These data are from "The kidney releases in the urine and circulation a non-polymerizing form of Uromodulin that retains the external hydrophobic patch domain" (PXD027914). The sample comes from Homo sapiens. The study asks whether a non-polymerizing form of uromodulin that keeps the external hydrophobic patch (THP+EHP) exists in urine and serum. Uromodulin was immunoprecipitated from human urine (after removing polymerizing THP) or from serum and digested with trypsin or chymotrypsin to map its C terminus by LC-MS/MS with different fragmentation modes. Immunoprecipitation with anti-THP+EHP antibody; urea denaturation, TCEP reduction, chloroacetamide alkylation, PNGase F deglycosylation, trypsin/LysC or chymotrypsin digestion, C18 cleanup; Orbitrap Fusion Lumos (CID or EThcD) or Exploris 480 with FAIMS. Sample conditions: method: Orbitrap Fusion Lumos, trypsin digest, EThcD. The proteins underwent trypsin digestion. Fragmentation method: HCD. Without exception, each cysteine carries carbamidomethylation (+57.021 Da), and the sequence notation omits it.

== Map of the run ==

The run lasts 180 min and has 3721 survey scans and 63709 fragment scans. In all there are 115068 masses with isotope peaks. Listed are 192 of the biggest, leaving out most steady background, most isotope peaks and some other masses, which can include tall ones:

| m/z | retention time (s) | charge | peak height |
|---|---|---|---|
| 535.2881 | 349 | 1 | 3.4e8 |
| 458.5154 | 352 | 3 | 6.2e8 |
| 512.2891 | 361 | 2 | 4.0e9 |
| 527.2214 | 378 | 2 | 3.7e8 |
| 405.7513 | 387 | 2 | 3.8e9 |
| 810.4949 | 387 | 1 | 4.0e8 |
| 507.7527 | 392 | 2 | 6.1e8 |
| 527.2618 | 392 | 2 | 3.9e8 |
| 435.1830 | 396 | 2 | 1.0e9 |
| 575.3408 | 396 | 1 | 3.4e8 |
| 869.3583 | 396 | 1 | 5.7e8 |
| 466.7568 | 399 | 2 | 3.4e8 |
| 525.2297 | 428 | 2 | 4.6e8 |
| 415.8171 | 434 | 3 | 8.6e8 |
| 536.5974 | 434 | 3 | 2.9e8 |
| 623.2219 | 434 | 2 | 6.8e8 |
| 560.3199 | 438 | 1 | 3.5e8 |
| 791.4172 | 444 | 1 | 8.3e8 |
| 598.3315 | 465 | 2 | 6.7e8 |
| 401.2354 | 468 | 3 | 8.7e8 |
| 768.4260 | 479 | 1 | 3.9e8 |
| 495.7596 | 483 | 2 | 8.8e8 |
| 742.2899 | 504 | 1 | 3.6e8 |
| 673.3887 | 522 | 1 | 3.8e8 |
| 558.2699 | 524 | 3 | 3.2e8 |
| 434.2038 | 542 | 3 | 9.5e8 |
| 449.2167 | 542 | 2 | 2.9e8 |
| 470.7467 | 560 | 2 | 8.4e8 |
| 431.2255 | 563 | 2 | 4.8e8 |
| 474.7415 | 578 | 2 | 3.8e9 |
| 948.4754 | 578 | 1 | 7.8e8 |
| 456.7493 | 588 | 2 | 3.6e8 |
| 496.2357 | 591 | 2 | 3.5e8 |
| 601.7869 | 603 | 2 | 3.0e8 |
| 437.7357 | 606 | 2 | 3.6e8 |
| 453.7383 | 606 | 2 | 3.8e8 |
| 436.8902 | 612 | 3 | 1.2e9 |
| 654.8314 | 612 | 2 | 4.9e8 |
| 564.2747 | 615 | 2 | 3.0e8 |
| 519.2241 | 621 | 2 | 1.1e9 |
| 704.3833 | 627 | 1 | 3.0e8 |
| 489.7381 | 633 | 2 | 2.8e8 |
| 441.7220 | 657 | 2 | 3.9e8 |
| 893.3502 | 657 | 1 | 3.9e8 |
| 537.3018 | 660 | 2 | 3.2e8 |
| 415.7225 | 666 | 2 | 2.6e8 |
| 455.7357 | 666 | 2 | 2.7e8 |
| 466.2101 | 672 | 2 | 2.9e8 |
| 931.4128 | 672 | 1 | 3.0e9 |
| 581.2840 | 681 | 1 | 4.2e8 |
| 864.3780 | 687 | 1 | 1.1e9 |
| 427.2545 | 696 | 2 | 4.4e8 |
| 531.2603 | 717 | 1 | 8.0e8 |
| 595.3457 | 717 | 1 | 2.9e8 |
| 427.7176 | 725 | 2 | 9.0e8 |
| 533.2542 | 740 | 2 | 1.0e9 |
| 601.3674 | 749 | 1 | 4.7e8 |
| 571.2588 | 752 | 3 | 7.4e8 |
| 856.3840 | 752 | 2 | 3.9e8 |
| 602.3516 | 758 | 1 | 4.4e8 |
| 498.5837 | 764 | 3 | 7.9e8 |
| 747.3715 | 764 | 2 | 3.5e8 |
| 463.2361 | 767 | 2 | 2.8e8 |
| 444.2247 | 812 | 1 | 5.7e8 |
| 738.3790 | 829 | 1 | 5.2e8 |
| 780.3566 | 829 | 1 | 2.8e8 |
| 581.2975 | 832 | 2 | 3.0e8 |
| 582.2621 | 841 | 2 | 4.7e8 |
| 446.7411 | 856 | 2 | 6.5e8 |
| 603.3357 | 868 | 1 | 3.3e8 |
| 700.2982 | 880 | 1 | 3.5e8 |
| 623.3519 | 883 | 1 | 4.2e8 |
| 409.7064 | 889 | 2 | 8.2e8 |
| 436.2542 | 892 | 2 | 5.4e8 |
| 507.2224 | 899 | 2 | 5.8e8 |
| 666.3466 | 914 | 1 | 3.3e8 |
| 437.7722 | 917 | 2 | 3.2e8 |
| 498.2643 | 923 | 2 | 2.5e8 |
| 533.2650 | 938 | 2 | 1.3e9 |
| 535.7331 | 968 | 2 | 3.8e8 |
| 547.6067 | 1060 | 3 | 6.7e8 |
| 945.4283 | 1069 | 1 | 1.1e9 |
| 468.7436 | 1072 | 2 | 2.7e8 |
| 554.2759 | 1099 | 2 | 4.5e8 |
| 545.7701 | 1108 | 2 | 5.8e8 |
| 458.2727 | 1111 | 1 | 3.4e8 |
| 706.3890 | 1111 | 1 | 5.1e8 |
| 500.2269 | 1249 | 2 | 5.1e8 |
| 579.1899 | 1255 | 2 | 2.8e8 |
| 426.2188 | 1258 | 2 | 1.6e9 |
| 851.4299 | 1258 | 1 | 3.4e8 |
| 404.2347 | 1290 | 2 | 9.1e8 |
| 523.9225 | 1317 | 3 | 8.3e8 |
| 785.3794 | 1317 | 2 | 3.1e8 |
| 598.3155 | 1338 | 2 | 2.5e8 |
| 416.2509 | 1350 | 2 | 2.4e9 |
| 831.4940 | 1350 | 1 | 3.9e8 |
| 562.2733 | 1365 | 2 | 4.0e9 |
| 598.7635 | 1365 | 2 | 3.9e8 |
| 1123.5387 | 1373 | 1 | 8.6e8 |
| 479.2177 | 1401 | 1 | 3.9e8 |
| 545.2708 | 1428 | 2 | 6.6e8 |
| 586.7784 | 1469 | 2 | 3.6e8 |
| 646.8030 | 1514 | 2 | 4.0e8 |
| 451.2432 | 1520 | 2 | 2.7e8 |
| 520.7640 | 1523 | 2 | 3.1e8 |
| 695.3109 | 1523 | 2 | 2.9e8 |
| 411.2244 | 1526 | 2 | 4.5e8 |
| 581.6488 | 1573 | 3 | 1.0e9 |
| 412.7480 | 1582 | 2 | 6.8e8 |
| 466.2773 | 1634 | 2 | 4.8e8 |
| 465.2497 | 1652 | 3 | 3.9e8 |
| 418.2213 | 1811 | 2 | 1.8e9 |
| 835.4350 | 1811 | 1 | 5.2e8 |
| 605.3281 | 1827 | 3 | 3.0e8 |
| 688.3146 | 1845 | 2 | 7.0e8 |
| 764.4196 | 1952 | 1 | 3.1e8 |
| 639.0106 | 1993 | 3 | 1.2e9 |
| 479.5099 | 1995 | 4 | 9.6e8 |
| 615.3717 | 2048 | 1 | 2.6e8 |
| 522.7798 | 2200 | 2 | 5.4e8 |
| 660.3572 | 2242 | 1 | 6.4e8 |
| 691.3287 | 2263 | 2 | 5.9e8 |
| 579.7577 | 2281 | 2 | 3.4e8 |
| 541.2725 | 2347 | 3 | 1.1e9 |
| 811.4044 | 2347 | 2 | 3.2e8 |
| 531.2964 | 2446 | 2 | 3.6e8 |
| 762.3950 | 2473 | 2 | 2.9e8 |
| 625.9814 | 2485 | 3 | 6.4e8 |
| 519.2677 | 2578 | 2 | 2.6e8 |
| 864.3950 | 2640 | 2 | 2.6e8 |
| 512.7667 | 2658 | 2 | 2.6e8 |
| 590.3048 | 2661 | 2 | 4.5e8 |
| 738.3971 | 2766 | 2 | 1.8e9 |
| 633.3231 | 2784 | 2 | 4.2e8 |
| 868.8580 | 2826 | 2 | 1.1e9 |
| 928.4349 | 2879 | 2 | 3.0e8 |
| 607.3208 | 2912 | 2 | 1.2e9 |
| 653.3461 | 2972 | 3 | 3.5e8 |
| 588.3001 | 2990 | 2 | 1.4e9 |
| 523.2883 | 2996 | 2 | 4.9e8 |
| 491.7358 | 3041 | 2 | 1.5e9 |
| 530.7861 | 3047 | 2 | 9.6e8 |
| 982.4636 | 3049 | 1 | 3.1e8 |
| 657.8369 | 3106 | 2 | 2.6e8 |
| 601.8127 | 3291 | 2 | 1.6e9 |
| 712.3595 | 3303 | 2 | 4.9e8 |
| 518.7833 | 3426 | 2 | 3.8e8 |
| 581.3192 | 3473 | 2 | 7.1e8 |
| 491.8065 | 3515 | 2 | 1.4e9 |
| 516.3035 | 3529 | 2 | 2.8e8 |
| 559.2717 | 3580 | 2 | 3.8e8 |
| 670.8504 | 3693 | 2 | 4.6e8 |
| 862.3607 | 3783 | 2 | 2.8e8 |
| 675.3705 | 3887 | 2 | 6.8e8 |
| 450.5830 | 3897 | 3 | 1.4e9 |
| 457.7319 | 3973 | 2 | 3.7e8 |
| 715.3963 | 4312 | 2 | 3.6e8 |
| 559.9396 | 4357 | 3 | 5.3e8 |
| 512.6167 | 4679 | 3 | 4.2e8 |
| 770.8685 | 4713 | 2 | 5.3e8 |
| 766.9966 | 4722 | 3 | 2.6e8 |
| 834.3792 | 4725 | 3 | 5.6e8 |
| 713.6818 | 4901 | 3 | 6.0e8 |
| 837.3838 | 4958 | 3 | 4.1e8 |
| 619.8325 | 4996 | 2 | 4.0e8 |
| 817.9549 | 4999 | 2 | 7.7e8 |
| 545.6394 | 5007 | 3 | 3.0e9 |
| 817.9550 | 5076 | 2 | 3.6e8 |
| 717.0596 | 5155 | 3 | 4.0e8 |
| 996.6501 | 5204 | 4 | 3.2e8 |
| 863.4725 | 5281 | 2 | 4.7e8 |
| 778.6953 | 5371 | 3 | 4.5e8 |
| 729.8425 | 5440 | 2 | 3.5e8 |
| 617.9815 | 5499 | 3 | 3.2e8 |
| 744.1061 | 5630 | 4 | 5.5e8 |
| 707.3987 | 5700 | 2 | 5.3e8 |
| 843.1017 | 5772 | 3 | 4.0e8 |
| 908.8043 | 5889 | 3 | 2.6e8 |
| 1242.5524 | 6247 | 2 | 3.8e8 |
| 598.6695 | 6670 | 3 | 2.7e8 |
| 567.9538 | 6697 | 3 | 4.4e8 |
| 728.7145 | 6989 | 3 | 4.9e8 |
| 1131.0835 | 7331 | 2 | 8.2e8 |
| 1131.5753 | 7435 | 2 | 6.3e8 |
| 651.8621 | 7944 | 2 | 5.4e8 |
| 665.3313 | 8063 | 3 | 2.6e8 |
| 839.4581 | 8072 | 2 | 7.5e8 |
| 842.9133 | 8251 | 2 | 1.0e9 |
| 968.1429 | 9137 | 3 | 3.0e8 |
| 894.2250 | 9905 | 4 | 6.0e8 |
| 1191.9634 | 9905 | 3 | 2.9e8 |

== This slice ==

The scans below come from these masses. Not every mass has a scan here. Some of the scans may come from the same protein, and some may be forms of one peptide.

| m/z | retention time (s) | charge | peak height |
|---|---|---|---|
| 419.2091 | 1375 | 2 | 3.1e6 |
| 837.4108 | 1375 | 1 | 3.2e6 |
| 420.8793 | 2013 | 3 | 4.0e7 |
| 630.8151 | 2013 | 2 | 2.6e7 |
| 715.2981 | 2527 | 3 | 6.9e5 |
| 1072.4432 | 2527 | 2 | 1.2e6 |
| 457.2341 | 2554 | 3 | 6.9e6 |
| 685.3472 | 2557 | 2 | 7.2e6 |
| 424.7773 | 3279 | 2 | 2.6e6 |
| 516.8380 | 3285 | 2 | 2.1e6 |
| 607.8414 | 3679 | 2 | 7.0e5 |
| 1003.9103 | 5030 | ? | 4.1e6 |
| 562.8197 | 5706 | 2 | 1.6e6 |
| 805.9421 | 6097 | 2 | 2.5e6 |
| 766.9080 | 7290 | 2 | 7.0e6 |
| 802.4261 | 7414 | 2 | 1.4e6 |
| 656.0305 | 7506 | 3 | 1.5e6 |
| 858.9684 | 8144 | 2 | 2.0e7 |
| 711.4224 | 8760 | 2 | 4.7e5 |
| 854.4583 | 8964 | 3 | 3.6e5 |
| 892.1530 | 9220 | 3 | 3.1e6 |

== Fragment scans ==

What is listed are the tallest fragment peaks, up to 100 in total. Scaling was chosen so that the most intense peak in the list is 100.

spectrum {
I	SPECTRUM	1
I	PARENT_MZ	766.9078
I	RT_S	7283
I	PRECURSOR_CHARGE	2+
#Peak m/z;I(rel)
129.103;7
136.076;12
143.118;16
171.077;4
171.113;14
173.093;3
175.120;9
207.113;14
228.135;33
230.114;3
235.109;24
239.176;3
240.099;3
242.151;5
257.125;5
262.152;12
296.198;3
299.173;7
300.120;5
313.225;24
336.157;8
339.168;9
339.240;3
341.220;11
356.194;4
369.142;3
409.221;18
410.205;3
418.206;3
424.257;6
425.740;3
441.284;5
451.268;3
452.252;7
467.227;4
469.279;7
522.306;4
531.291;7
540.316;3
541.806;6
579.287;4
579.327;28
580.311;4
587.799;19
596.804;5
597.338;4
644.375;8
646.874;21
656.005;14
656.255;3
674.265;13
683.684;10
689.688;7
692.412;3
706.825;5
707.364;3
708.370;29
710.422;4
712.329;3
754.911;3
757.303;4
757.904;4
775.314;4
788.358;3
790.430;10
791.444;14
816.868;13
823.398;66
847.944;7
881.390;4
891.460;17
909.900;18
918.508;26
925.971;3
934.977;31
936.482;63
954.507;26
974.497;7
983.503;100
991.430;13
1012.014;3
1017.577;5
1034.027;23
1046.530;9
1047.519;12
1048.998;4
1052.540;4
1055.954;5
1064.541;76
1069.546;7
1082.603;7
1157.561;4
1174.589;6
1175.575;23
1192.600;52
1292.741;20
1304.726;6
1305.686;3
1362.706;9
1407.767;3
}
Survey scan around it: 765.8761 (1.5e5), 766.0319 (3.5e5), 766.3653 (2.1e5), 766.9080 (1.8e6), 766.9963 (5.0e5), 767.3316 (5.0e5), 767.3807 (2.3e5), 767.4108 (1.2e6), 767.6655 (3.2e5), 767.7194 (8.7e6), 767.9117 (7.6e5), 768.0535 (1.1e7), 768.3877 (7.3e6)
Putative IDs:
- GLGLQQLDEGLFSR 99%
From: Vasorin (VASN, Q6EMK4)
Peaks accounted for: y1 175.120, y2 262.152, y3 409.221, y4 522.306, y5 579.327, y6 708.370, y7 823.398, y8 936.482, y9 1064.541, y10 1192.600, y10(2+) 596.804, y11 1305.686, y12 1362.706, b2 171.113, b3 228.135, b4 341.220, b5 469.279, b6 597.338, b7 710.422, y9-H2O 1046.530, y9-NH3 1047.519, y10-H2O 1174.589, y10-NH3 1175.575, y10-H2O(2+) 587.799, b5-H2O 451.268, b5-NH3 452.252, b6-NH3 580.311, b7-H2O 692.412, a2 143.118, a4 313.225, a5 441.284, p-H2O(2+) 757.904, internal-FS-CO 207.113, internal-FS 235.109, internal-LQ 242.151, internal-QQ 257.125, internal-GLQ 299.173

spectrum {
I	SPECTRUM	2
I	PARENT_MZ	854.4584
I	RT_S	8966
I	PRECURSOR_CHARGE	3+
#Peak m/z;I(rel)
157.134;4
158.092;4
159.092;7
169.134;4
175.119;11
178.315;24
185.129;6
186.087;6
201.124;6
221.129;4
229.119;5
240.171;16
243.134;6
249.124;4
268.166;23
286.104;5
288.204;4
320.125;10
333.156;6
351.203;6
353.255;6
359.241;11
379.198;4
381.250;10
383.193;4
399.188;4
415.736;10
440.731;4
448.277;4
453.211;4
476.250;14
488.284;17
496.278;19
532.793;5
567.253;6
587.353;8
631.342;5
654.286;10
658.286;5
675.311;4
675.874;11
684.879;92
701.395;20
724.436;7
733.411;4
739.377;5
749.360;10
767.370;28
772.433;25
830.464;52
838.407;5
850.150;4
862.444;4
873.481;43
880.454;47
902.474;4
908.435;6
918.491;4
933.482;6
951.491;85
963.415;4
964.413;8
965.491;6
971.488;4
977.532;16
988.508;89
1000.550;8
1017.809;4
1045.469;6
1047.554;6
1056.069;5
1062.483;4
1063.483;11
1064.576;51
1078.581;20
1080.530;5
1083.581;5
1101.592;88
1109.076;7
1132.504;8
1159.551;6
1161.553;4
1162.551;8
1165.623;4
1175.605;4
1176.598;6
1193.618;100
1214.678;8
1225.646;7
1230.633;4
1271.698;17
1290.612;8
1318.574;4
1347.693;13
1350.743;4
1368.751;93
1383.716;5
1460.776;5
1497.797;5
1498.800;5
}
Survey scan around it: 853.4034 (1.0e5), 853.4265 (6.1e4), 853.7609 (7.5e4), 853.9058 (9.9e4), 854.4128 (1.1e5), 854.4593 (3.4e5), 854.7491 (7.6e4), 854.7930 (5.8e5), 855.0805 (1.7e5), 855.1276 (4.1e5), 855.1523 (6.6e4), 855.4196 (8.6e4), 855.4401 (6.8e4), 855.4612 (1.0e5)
Putative IDs:
- DLSHNSLLALEPGILDTANVEALR 99%
From: Vasorin (VASN, Q6EMK4)
Peaks accounted for: y1 175.119, y2 288.204, y3 359.241, y4 488.284, y5 587.353, y6 701.395, y6(2+) 351.203, y7 772.433, y8 873.481, y9 988.508, y10 1101.592, y11 1214.678, y12 1271.698, y13 1368.751, y13(2+) 684.879, y14 1497.797, b2 229.119, b4 453.211, b5 567.253, b6 654.286, b7 767.370, b8 880.454, b8(2+) 440.731, b9 951.491, b9(2+) 476.250, b10 1064.576, b10(2+) 532.793, b11 1193.618, b13 1347.693, b14 1460.776, y1-NH3 158.092, y9-NH3 971.488, y10-H2O 1083.581, y13-H2O 1350.743, y13-H2O(2+) 675.874, b7-H2O 749.360, b8-H2O 862.444, b9-H2O 933.482, b10-NH3 1047.554, b11-H2O 1175.605, b11-NH3 1176.598, a2 201.124, a7 739.377, a11 1165.623, internal-LA-CO 157.134, internal-LA 185.129, internal-AN 186.087, internal-LE 243.134, internal-PGI 268.166, internal-PGIL 381.250, internal-PGILD 496.278, y14 iso1 1498.800

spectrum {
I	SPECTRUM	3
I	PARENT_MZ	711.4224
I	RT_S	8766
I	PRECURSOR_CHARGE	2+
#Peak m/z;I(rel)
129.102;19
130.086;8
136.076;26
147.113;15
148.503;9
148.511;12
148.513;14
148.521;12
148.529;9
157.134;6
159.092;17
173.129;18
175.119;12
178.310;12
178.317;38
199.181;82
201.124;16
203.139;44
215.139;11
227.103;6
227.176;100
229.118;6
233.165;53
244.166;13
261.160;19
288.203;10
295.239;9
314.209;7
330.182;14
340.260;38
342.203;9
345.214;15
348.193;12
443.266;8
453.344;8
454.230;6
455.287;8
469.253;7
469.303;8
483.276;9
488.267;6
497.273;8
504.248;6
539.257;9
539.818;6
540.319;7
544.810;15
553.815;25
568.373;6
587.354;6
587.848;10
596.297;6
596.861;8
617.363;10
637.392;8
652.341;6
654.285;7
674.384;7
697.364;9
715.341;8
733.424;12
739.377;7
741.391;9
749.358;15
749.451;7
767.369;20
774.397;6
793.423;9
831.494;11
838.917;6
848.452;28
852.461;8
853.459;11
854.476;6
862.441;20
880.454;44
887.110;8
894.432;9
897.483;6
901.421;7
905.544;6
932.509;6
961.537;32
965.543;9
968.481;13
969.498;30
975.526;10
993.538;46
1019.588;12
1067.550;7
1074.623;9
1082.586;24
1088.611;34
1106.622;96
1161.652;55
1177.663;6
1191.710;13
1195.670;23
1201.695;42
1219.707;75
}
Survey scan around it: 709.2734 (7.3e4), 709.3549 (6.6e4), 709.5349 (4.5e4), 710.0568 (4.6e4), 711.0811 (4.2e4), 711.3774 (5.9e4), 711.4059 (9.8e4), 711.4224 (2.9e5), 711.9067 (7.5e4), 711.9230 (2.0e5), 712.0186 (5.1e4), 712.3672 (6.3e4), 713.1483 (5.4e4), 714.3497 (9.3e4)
Putative IDs:
- LLLLDLSHNSLLA 99%
From: Vasorin (VASN, Q6EMK4)
Peaks accounted for: y2 203.139, y7 741.391, y8 854.476, y9 969.498, y10 1082.586, y11 1195.670, b2 227.176, b3 340.260, b4 453.344, b5 568.373, b8 905.544, b9 1019.588, b10 1106.622, b10(2+) 553.815, b11 1219.707, y11-H2O 1177.663, b10-H2O 1088.611, b10-H2O(2+) 544.810, b11-H2O 1201.695, a2 199.181, a11 1191.710, internal-SLL 314.209, internal-LLD 342.203, internal-LLLD 455.287

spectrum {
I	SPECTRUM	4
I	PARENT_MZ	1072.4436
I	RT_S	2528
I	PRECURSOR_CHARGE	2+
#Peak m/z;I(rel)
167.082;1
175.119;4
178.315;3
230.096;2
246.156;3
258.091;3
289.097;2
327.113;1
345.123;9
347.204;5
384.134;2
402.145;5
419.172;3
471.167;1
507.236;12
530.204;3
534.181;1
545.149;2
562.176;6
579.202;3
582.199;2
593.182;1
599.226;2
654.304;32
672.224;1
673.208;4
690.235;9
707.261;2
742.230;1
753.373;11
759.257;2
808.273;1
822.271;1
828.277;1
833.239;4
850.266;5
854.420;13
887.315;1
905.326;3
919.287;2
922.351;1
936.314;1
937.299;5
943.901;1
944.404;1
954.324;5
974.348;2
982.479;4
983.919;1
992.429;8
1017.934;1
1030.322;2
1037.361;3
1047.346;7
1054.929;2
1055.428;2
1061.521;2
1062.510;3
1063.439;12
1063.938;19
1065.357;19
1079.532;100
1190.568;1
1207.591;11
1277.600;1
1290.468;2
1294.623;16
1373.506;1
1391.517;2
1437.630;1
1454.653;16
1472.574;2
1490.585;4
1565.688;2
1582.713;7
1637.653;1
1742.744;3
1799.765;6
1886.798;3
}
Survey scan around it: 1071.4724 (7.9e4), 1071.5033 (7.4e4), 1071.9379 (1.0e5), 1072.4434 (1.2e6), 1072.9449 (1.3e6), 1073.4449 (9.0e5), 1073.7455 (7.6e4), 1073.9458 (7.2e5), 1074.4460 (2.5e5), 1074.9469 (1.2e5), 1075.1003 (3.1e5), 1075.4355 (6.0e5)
Putative IDs:
- CPSGCQCSQPQTVFCTAR 99%
From: Vasorin (VASN, Q6EMK4)
Peaks accounted for: y1 175.119, y2 246.156, y3 347.204, y4 507.236, y5 654.304, y6 753.373, y7 854.420, y8 982.479, y9 1079.532, y10 1207.591, y11 1294.623, y12 1454.653, y13 1582.713, y14 1742.744, y15 1799.765, y16 1886.798, y16(2+) 943.901, y17(2+) 992.429, b2 258.091, b3 345.123, b4 402.145, b5 562.176, b6 690.235, b7 850.266, b8 937.299, b9 1065.357, b11 1290.468, b12 1391.517, b13 1490.585, b14 1637.653, y9-H2O 1061.521, y9-NH3 1062.510, y10-NH3 1190.568, y11-NH3 1277.600, y12-NH3 1437.630, y13-NH3 1565.688, y17-NH3(2+) 983.919, b3-H2O 327.113, b4-H2O 384.134, b6-H2O 672.224, b6-NH3 673.208, b7-NH3 833.239, b8-H2O 919.287, b9-H2O 1047.346, b12-H2O 1373.506, b13-H2O 1472.574, a2 230.096, a5 534.181, a7 822.271, a9 1037.361, p-H2O(2+) 1063.439, p-NH3(2+) 1063.938, internal-CQ 289.097, internal-PSGCQ 530.204, y16(2+) iso1 944.404

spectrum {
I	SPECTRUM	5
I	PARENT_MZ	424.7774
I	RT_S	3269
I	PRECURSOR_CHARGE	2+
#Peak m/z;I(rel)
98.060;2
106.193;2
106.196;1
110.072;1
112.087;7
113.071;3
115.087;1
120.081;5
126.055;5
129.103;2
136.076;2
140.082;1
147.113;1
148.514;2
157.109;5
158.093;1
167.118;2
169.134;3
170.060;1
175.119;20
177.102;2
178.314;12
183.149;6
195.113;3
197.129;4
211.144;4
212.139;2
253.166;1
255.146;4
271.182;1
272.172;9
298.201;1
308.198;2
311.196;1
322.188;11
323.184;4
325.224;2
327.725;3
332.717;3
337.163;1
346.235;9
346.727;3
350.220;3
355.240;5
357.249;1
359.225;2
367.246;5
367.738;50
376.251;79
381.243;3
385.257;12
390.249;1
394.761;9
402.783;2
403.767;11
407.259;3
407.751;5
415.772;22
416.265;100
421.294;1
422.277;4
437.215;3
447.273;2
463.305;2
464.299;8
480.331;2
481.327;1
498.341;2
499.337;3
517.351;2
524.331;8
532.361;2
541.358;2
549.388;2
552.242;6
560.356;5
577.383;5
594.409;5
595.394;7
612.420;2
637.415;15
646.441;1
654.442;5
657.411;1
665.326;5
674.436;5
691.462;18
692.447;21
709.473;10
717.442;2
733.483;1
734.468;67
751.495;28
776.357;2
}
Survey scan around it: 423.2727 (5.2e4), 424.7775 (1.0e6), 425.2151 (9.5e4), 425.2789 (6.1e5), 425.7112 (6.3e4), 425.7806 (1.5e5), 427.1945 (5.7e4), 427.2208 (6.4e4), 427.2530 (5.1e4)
Putative IDs:
- PPLRLPR 99%
From: Vasorin (VASN, Q6EMK4)
Peaks accounted for: y1 175.119, y2 272.172, y3 385.257, y4 541.358, y4(2+) 271.182, y5 654.442, y5(2+) 327.725, y6 751.495, y6(2+) 376.251, b2 195.113, b3 308.198, b4 464.299, b5 577.383, b6 674.436, y1-H2O 157.109, y1-NH3 158.093, y2-NH3 255.146, y3-H2O 367.246, y4-NH3 524.331, y5-NH3 637.415, y6-NH3 734.468, y6-NH3(2+) 367.738, b2-H2O 177.102, b4-NH3 447.273, b5-NH3 560.356, b6-NH3 657.411, a2 167.118, a5 549.388, a6 646.441, p-H2O(2+) 415.772, p-NH3(2+) 416.265, internal-PL-CO 183.149, internal-PL 211.144, internal-PLRL 480.331, imm. R-NH3 112.087

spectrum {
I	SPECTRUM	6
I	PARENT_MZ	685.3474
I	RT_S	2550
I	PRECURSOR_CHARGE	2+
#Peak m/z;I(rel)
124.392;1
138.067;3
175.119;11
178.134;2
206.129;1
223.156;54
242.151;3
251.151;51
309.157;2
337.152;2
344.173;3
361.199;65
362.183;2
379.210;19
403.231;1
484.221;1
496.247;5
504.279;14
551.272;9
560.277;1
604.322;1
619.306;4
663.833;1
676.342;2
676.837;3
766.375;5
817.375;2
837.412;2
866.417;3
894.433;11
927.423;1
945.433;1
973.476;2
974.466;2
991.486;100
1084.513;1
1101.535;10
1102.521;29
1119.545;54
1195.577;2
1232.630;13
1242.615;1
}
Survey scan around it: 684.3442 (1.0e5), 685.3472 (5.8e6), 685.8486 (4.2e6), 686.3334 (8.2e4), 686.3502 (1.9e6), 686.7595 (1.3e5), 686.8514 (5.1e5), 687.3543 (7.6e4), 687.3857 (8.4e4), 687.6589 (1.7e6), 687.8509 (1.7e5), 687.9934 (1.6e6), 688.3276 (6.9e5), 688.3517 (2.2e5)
Putative IDs:
- HIQPGAFDTLDR 99%
From: Vasorin (VASN, Q6EMK4)
Peaks accounted for: y1 175.119, y3 403.231, y4 504.279, y5 619.306, y6 766.375, y7 837.412, y8 894.433, y9 991.486, y9(2+) 496.247, y10 1119.545, y10(2+) 560.277, y11 1232.630, b2 251.151, b3 379.210, b6 604.322, b8 866.417, b11 1195.577, y9-H2O 973.476, y9-NH3 974.466, y10-H2O 1101.535, y10-NH3 1102.521, y10-H2O(2+) 551.272, b3-H2O 361.199, b3-NH3 362.183, a2 223.156, p-H2O(2+) 676.342, p-NH3(2+) 676.837, internal-IQ 242.151

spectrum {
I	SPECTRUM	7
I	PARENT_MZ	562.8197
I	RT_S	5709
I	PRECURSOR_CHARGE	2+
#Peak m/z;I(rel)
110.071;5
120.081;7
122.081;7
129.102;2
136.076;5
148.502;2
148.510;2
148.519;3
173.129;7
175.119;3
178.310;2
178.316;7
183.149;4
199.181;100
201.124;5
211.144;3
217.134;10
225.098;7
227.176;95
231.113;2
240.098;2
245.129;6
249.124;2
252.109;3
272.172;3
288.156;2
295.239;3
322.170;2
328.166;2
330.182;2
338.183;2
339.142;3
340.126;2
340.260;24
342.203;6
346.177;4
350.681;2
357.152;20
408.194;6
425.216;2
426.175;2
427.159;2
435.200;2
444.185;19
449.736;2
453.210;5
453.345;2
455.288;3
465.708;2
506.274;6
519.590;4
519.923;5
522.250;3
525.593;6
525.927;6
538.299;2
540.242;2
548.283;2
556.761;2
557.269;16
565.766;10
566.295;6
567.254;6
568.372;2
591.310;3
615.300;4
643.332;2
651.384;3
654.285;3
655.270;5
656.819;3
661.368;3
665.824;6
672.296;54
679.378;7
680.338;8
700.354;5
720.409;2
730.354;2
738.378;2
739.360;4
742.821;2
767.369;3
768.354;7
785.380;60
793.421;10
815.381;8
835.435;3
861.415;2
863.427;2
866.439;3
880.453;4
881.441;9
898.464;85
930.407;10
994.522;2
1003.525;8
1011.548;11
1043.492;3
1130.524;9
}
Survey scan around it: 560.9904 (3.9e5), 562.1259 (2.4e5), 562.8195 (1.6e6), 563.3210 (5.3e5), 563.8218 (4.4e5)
Relative to scan 3, this peptide measures about 297.21 Da lighter. The peaks in common include scan 3's b2, b3, b4 and b5. Moved by the same mass: that scan's y7 to 444.185 (y4 here), y8 to 557.269 (y5 here), y9 to 672.296 (y6 here), y10 to 785.380 (y7 here), y11 to 898.464 (y8 here).
Putative IDs:
- LLLLDLSHNS 99%
From: Vasorin (VASN, Q6EMK4)
Peaks accounted for: y3 357.152, y4 444.185, y5 557.269, y6 672.296, y7 785.380, y8 898.464, y8(2+) 449.736, y9 1011.548, y9(2+) 506.274, b2 227.176, b3 340.260, b4 453.345, b5 568.372, y3-H2O 339.142, y3-NH3 340.126, y4-H2O 426.175, y4-NH3 427.159, y5-NH3 540.242, y6-H2O 654.285, y6-NH3 655.270, y7-H2O 767.369, y7-NH3 768.354, y8-H2O 880.453, y8-NH3 881.441, y9-NH3 994.522, a2 199.181, internal-LS-CO 173.129, internal-LS 201.124, internal-SH 225.098, internal-HN 252.109, internal-LSH 338.183, internal-LLD 342.203, internal-DLSH 453.210, internal-LLLD 455.288, imm. H 110.071

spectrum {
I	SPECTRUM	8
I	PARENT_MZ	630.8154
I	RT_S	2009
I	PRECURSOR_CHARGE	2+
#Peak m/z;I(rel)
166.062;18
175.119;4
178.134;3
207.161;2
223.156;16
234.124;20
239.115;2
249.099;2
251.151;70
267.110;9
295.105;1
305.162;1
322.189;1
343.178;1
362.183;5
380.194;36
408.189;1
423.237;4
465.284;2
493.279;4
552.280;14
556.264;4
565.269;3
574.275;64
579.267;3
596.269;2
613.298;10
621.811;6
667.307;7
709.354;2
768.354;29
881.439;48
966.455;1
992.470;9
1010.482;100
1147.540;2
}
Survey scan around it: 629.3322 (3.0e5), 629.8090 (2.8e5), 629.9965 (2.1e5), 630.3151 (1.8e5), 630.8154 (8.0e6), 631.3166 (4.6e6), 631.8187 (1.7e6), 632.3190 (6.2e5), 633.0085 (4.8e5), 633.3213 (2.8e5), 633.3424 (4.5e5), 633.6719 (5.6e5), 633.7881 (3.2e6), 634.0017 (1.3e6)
Putative IDs:
- LHEITN[Deamidated]ETFR 99%
From: Vasorin (VASN, Q6EMK4)
Peaks accounted for: y1 175.119, y2 322.189, y3 423.237, y4 552.280, y5 667.307, y6 768.354, y7 881.439, y8 1010.482, y9 1147.540, y9(2+) 574.275, b2 251.151, b3 380.194, b4 493.279, b6 709.354, y2-NH3 305.162, y8-H2O 992.470, y9-H2O(2+) 565.269, b3-H2O 362.183, a2 223.156, a4 465.284, p-H2O(2+) 621.811, internal-HE-CO 239.115, internal-HE-H2O 249.099, internal-HE 267.110

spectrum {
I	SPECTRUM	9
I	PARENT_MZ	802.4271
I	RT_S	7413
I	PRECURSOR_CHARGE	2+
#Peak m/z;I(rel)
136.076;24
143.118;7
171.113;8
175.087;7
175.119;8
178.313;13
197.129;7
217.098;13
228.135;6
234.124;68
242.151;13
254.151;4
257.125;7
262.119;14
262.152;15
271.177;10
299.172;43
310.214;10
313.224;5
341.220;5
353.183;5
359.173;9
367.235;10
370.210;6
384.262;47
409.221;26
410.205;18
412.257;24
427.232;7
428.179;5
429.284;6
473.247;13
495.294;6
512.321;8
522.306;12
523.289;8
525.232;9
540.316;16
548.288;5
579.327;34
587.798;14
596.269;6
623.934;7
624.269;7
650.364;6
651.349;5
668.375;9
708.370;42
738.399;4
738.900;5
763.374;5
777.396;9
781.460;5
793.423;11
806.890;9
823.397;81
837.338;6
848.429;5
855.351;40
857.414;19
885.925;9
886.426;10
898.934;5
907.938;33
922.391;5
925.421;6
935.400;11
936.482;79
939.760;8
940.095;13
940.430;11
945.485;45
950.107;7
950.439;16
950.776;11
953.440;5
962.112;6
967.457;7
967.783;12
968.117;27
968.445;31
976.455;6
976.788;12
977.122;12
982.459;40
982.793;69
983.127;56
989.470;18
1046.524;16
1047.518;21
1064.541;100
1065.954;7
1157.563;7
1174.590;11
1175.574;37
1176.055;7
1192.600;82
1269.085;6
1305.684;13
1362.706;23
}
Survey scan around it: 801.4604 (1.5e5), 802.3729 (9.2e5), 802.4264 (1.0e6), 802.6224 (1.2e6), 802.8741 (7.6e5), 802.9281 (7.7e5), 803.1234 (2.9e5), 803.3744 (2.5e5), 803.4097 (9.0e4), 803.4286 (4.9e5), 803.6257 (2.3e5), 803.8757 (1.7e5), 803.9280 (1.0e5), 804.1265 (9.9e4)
Relative to scan 1, the neutral mass is about 71.04 Da heavier. Recurring here: scan 1's y5, y6, y7, y8, y9, y10, y11 and y12. Moved by the same mass: scan 1's b2 to 242.151 (b3 here), b3 to 299.172 (b4 here), b4 to 412.257 (b5 here), b5 to 540.316 (b6 here), b6 to 668.375 (b7 here).
Putative IDs:
- AGLGLQQLDEGLFSR 99%
From: Vasorin (VASN, Q6EMK4)
Peaks accounted for: y1 175.119, y2 262.152, y3 409.221, y4 522.306, y5 579.327, y6 708.370, y7 823.397, y8 936.482, y9 1064.541, y10 1192.600, y11 1305.684, y12 1362.706, y13(2+) 738.399, b3 242.151, b4 299.172, b5 412.257, b6 540.316, b7 668.375, b8 781.460, y9-H2O 1046.524, y9-NH3 1047.518, y10-H2O 1174.590, y10-NH3 1175.574, y10-H2O(2+) 587.798, b6-NH3 523.289, b7-H2O 650.364, b7-NH3 651.349, a4 271.177, a5 384.262, a6 512.321, p-H2O(2+) 793.423, internal-GL-CO 143.118, internal-GL 171.113, internal-GLG 228.135, internal-QQ 257.125, internal-GLGL 341.220, internal-LQQ 370.210, internal-GLQQ 427.232, y13(2+) iso1 738.900

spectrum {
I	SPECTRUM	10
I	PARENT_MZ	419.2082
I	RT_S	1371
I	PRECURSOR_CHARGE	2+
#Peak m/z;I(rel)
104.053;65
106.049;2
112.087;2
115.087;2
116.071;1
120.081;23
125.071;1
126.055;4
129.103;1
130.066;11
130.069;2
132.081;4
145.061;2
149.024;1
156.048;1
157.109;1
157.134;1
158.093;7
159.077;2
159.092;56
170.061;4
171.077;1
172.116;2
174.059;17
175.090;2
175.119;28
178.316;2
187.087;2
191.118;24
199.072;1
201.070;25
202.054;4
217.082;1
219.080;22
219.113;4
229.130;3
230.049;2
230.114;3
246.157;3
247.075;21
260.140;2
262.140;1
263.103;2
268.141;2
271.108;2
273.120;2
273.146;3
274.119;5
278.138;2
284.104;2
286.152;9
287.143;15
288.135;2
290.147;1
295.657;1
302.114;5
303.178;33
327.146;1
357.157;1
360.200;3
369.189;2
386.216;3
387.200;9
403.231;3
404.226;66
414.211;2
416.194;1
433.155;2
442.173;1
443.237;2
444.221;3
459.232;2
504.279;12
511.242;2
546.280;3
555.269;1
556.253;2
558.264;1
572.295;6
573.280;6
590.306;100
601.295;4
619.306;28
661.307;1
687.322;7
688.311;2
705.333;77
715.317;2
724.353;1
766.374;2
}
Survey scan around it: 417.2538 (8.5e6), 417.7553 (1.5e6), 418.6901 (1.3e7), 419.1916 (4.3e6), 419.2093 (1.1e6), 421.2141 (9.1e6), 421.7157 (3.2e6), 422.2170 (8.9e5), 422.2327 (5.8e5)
Relative to scan 6, this peptide measures about 532.28 Da lighter. The peaks in common include scan 6's y1, y3, y4, y5 and y6.
Putative IDs:
- AFDTLDR 95%
From: Vasorin (VASN, Q6EMK4)
Peaks accounted for: y1 175.119, y2 290.147, y3 403.231, y4 504.279, y5 619.306, y6 766.374, b2 219.113, y1-H2O 157.109, y1-NH3 158.093, y2-NH3 273.120, y5-H2O 601.295, a2 191.118, imm. R-NH3 112.087, imm. F 120.081

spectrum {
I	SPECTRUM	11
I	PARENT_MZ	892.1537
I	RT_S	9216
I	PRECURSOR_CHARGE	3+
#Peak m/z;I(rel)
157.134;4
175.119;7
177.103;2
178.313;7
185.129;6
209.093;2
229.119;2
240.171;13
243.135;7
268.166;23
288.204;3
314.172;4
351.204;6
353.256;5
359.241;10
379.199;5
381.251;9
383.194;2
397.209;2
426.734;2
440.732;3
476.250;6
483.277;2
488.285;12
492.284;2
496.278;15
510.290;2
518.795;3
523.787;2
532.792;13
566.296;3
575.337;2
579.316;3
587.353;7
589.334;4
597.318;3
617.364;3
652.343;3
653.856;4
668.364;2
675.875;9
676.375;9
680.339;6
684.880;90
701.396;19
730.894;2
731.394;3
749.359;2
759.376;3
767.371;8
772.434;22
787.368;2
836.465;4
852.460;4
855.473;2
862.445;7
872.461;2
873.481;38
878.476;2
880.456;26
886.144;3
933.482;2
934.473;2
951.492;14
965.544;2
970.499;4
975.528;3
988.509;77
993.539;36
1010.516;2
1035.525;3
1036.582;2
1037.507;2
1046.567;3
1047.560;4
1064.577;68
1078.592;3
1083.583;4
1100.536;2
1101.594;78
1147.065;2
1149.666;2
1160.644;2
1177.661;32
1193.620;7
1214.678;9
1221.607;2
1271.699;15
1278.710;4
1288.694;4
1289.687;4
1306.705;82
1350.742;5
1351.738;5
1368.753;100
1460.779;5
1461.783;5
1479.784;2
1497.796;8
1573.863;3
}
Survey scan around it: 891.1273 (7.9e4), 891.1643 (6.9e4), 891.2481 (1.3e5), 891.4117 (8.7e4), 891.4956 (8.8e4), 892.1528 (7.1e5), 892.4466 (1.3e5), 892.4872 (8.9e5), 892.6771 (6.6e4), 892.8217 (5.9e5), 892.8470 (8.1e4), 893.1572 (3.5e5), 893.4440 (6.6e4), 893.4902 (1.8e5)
Against scan 2, the neutral mass is about 113.09 Da heavier. Shared peaks include that scan's y8, y9, y10, y11, y12, y13, y13(2+) and y14. Shifted by that mass: scan 2's b4 to 566.296 (b5 here), b5 to 680.339 (b6 here), b6 to 767.371 (b7 here), b7 to 880.456 (b8 here), b8 to 993.539 (b9 here).
Putative IDs:
- LDLSHNSLLALEPGILDTANVEALR 99%
From: Vasorin (VASN, Q6EMK4)
Peaks accounted for: y1 175.119, y2 288.204, y3 359.241, y4 488.285, y5 587.353, y6 701.396, y6(2+) 351.204, y7 772.434, y8 873.481, y9 988.509, y10 1101.594, y11 1214.678, y12 1271.699, y13 1368.753, y13(2+) 684.880, y14 1497.796, b2 229.119, b5 566.296, b6 680.339, b7 767.371, b8 880.456, b8(2+) 440.732, b9 993.539, b10 1064.577, b10(2+) 532.792, b11 1177.661, b11(2+) 589.334, b12 1306.705, b12(2+) 653.856, b14 1460.779, b14(2+) 730.894, b15 1573.863, y8-H2O 855.473, y9-H2O 970.499, y10-H2O 1083.583, y13-H2O 1350.742, y13-NH3 1351.738, y13-H2O(2+) 675.875, y14-H2O 1479.784, b7-H2O 749.359, b8-H2O 862.445, b9-H2O 975.528, b10-H2O 1046.567, b10-NH3 1047.560, b10-H2O(2+) 523.787, b11-NH3 1160.644, b12-H2O 1288.694, b12-NH3 1289.687, a6 652.343, a8 852.460, a9 965.544, a10 1036.582, a11 1149.666, a12 1278.710, p-H2O(3+) 886.144, internal-LA-CO 157.134, internal-LA 185.129, internal-LE 243.135, internal-PGI 268.166, internal-ALE 314.172, internal-PGIL 381.251, internal-LEPG 397.209, internal-PGILD 496.278, y13-H2O(2+) iso1 676.375, b14(2+) iso1 731.394, b14 iso1 1461.783

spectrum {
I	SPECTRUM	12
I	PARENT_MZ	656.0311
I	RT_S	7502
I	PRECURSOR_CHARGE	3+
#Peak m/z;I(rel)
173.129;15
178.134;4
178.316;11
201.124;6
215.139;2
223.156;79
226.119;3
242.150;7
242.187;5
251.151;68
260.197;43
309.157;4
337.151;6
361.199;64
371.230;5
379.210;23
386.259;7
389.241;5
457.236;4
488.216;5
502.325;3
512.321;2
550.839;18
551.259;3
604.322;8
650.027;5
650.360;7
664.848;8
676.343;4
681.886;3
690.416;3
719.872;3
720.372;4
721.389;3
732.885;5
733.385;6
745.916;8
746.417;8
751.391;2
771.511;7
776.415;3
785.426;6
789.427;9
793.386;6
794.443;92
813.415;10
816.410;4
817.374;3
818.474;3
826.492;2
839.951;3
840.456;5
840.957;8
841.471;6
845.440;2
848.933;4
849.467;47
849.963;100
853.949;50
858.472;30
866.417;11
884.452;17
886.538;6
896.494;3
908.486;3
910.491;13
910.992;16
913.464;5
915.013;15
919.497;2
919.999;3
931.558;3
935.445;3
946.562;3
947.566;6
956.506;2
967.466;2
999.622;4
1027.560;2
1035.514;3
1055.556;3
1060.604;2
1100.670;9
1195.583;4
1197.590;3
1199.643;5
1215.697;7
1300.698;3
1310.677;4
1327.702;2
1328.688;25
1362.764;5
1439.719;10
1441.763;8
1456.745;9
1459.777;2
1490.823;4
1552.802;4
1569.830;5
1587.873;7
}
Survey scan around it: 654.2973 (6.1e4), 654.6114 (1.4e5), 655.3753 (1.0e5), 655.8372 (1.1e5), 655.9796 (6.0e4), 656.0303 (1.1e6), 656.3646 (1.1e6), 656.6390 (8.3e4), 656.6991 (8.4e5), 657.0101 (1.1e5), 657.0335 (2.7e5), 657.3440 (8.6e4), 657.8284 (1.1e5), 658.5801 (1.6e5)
Compared with scan 6, the neutral mass is about 596.39 Da heavier. The peaks in common include that scan's b2, b3, b6, b8 and b11. Shifted by that mass: that scan's y1 to 771.511 (y6 here), y3 to 999.622 (y8 here), y4 to 1100.670 (y9 here), y5 to 1215.697 (y10 here), y6 to 1362.764 (y11 here).
Putative IDs:
- HIQPGAFDTLDRLLELK 99%
From: Vasorin (VASN, Q6EMK4)
Peaks accounted for: y2 260.197, y3 389.241, y4 502.325, y6 771.511, y6(2+) 386.259, y7 886.538, y8 999.622, y9 1100.670, y9(2+) 550.839, y10 1215.697, y11 1362.764, y11(2+) 681.886, y13 1490.823, y13(2+) 745.916, y14 1587.873, y14(2+) 794.443, y15(2+) 858.472, y16(2+) 915.013, b2 251.151, b3 379.210, b6 604.322, b7 751.391, b8 866.417, b9 967.466, b11 1195.583, b12(2+) 676.343, b13(2+) 732.885, b14(2+) 789.427, b15(2+) 853.949, b16(2+) 910.491, y2-H2O 242.187, y3-H2O 371.230, y15-H2O(2+) 849.467, y15-NH3(2+) 849.963, b3-H2O 361.199, b7-H2O 733.385, b15-NH3(2+) 845.440, a2 223.156, p-H2O(3+) 650.027, p-NH3(3+) 650.360, internal-TL 215.139, internal-QP 226.119, internal-IQ 242.150, internal-PGAFD 488.216, internal-RLLE 512.321, y13(2+) iso1 746.417, b16(2+) iso1 910.992

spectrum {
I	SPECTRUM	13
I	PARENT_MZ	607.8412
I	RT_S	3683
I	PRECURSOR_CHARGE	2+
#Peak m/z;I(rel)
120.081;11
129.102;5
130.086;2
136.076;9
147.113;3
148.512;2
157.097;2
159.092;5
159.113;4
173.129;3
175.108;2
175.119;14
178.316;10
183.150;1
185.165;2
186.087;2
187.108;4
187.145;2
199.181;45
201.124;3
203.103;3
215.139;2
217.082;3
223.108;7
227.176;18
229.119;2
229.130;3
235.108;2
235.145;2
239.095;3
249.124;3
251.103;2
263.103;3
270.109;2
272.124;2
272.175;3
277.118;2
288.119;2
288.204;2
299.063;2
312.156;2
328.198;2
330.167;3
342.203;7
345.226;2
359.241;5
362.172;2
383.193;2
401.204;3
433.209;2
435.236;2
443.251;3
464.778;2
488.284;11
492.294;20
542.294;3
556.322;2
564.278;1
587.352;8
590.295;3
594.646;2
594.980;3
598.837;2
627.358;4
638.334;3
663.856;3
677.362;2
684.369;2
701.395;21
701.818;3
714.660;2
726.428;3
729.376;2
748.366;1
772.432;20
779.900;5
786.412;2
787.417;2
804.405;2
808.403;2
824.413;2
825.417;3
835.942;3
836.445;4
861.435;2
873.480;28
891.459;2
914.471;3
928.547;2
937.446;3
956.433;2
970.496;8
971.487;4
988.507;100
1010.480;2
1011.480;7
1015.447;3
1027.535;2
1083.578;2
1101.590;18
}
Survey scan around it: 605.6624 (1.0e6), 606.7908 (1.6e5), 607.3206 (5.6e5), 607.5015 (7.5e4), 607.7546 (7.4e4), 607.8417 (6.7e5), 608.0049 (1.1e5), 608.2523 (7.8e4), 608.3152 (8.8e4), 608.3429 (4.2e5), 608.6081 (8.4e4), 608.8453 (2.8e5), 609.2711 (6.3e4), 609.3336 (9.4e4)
Compared with scan 2, this peptide measures about 1346.69 Da lighter. Recurring here: that scan's y3, y4, y5, y6, y7, y8, y9 and y10.
Putative IDs:
- ILDTANVEALR 99%
From: Vasorin (VASN, Q6EMK4)
Peaks accounted for: y1 175.119, y2 288.204, y3 359.241, y4 488.284, y5 587.352, y6 701.395, y7 772.432, y8 873.480, y9 988.507, y10 1101.590, b2 227.176, b3 342.203, b4 443.251, y6-NH3 684.369, y9-H2O 970.496, y9-NH3 971.487, y10-H2O 1083.578, y10-H2O(2+) 542.294, a2 199.181, p-H2O(2+) 598.837, internal-AN 186.087, internal-LD-CO 201.124, internal-DT 217.082, internal-LD 229.119, internal-DTA-H2O 270.109, internal-DTA 288.119, internal-LDT-H2O 312.156, internal-LDT 330.167, internal-LDTA 401.204

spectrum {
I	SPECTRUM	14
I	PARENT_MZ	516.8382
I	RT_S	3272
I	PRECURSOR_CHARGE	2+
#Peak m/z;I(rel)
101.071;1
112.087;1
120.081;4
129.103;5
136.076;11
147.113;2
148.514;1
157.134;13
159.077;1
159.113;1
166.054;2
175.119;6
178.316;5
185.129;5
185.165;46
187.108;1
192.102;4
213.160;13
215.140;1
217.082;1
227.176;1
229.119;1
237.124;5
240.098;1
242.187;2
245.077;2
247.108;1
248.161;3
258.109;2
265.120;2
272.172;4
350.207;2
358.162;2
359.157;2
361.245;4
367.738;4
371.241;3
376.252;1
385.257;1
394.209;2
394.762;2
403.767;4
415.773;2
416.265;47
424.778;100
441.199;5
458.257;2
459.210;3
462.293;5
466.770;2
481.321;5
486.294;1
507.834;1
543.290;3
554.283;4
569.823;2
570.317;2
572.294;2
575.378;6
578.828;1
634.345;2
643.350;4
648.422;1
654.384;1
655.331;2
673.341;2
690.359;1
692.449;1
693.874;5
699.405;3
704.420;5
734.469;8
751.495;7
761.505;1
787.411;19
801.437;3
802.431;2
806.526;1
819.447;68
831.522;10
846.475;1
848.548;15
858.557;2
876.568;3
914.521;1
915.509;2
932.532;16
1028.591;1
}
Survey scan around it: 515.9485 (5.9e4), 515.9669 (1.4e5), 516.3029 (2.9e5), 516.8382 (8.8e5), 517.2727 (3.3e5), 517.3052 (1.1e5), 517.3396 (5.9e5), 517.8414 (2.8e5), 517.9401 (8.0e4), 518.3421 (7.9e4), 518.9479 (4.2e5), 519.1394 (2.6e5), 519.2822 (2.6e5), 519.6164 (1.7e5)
Relative to scan 5, the neutral mass is about 184.12 Da heavier. Recurring here: that scan's y1, y2, y3, y6 and y6(2+). Moved by the same mass: scan 5's b4 to 648.422 (b6 here), b5 to 761.505 (b7 here), b6 to 858.557 (b8 here).
Putative IDs:
- ALPPLRLPR 99%
From: Vasorin (VASN, Q6EMK4)
Peaks accounted for: y1 175.119, y2 272.172, y3 385.257, y6 751.495, y6(2+) 376.252, y7 848.548, y7(2+) 424.778, y8(2+) 481.321, b2 185.129, b6 648.422, b7 761.505, b8 858.557, y6-NH3 734.469, y6-NH3(2+) 367.738, y7-NH3 831.522, y7-NH3(2+) 416.265, a2 157.134, p-H2O(2+) 507.834, imm. R-NH3 112.087

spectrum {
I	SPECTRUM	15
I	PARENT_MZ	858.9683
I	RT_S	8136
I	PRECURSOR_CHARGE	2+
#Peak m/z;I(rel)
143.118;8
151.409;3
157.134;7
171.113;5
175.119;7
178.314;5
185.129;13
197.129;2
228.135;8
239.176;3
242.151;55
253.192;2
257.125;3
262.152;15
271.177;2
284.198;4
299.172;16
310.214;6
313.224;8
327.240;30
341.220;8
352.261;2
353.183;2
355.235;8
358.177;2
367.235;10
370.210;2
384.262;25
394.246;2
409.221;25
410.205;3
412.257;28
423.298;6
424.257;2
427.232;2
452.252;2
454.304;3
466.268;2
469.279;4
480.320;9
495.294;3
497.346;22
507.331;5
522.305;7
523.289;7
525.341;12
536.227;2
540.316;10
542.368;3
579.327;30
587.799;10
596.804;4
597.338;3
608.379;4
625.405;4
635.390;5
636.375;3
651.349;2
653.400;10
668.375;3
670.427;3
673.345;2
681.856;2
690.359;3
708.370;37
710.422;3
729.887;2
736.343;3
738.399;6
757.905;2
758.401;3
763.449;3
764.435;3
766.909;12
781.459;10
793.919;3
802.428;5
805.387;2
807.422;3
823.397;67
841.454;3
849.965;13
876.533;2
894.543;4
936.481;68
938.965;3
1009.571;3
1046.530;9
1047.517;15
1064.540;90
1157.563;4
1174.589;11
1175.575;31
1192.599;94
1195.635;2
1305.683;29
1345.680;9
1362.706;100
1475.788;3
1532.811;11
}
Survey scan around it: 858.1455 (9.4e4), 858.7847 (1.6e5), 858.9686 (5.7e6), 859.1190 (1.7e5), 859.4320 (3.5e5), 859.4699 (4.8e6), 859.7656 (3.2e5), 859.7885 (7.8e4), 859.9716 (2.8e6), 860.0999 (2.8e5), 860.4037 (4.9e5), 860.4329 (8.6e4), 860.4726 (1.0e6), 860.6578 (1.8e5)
Relative to scan 9, this peptide measures about 113.08 Da heavier. Shared peaks include scan 9's y6, y7, y8, y9, y10, y11, y12 and y13(2+). Shifted by that mass: scan 9's b3 to 355.235 (b4 here), b4 to 412.257 (b5 here), b5 to 525.341 (b6 here), b6 to 653.400 (b7 here), b7 to 781.459 (b8 here).
Putative IDs:
- LAGLGLQQLDEGLFSR 99%
From: Vasorin (VASN, Q6EMK4)
Peaks accounted for: y1 175.119, y2 262.152, y3 409.221, y4 522.305, y5 579.327, y6 708.370, y7 823.397, y8 936.481, y9 1064.540, y10 1192.599, y10(2+) 596.804, y11 1305.683, y12 1362.706, y12(2+) 681.856, y13 1475.788, y13(2+) 738.399, y14 1532.811, y14(2+) 766.909, y15(2+) 802.428, b2 185.129, b3 242.151, b4 355.235, b5 412.257, b6 525.341, b7 653.400, b8 781.459, b9 894.543, b10 1009.571, b12 1195.635, y6-H2O 690.359, y7-H2O 805.387, y9-H2O 1046.530, y9-NH3 1047.517, y10-H2O 1174.589, y10-NH3 1175.575, y10-H2O(2+) 587.799, y12-NH3 1345.680, y12-NH3(2+) 673.345, y13-NH3(2+) 729.887, y14-H2O(2+) 757.905, y14-NH3(2+) 758.401, y15-NH3(2+) 793.919, b5-H2O 394.246, b6-H2O 507.331, b7-H2O 635.390, b7-NH3 636.375, b8-H2O 763.449, b8-NH3 764.435, b9-H2O 876.533, a2 157.134, a4 327.240, a5 384.262, a6 497.346, a7 625.405, p-H2O(2+) 849.965, internal-GL-CO 143.118, internal-GL 171.113, internal-GLG 228.135, internal-QQ 257.125, internal-LGL 284.198, internal-GLQ 299.172, internal-GLGL 341.220, internal-LQQ 370.210, internal-GLQQ 427.232

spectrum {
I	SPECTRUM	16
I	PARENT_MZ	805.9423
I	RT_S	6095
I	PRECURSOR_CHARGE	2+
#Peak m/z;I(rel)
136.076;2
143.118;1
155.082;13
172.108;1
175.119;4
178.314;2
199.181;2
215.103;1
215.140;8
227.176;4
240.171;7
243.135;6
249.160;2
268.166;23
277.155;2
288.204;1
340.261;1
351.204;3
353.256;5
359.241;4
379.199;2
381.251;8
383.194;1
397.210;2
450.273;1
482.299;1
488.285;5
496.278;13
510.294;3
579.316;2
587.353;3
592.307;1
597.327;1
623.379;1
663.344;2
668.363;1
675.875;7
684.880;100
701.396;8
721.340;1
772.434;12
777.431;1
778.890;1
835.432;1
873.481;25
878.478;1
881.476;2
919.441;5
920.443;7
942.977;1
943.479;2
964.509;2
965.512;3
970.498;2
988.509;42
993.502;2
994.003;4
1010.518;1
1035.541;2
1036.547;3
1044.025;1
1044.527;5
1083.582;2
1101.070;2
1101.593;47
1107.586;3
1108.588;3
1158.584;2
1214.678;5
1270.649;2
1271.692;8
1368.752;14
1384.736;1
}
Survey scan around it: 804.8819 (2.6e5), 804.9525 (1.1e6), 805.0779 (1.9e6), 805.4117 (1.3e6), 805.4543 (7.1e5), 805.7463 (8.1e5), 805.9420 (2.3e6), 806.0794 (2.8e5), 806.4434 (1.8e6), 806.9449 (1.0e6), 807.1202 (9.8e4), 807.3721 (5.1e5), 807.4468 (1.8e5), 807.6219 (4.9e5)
Compared with scan 13, this peptide measures about 396.20 Da heavier. Recurring here: that scan's y3, y4, y5, y6, y7, y8, y9 and y10. Shifted by that mass: that scan's b2 to 623.379 (b6 here).
Putative IDs:
- LEPGILDTANVEALR 99%
From: Vasorin (VASN, Q6EMK4)
Peaks accounted for: y1 175.119, y2 288.204, y3 359.241, y4 488.285, y5 587.353, y6 701.396, y7 772.434, y8 873.481, y9 988.509, y10 1101.593, y11 1214.678, y12 1271.692, y13 1368.752, y13(2+) 684.880, b2 243.135, b4 397.210, b5 510.294, b6 623.379, y9-H2O 970.498, y10-H2O 1083.582, y13-H2O(2+) 675.875, b4-H2O 379.199, a2 215.140, a5 482.299, internal-PG 155.082, internal-IL-CO 199.181, internal-IL 227.176, internal-PGI 268.166, internal-PGIL 381.251, internal-PGILD 496.278, internal-PGILDT 597.327

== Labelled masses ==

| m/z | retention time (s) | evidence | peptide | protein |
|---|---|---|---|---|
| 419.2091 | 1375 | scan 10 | AFDTLDR | VASN |
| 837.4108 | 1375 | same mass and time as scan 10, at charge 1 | AFDTLDR | VASN |
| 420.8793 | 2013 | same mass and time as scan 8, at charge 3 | LHEITN[Deamidated]ETFR | VASN |
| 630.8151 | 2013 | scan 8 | LHEITN[Deamidated]ETFR | VASN |
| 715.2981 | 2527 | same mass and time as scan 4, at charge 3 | CPSGCQCSQPQTVFCTAR | VASN |
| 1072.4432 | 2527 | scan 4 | CPSGCQCSQPQTVFCTAR | VASN |
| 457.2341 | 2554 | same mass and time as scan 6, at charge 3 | HIQPGAFDTLDR | VASN |
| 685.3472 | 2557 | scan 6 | HIQPGAFDTLDR | VASN |
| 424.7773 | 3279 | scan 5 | PPLRLPR | VASN |
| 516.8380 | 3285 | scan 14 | ALPPLRLPR | VASN |
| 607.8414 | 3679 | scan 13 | ILDTANVEALR | VASN |
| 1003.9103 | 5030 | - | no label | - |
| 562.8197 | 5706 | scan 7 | LLLLDLSHNS | VASN |
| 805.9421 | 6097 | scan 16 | LEPGILDTANVEALR | VASN |
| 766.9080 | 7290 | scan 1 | GLGLQQLDEGLFSR | VASN |
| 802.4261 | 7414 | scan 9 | AGLGLQQLDEGLFSR | VASN |
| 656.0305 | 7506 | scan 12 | HIQPGAFDTLDRLLELK | VASN |
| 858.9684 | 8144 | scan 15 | LAGLGLQQLDEGLFSR | VASN |
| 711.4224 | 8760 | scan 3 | LLLLDLSHNSLLA | VASN |
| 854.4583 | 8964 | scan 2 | DLSHNSLLALEPGILDTANVEALR | VASN |
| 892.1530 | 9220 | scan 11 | LDLSHNSLLALEPGILDTANVEALR | VASN |

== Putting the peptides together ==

- Scans 1, 2, 3, 4, 5, 6, 7, 8, 9, 10, 11, 12, 13, 14, 15 and 16: 16 peptides of Vasorin (VASN, Q6EMK4). These scans cover residues 24-41, 112-121, 138-154 and 162-214 of its 673 residues.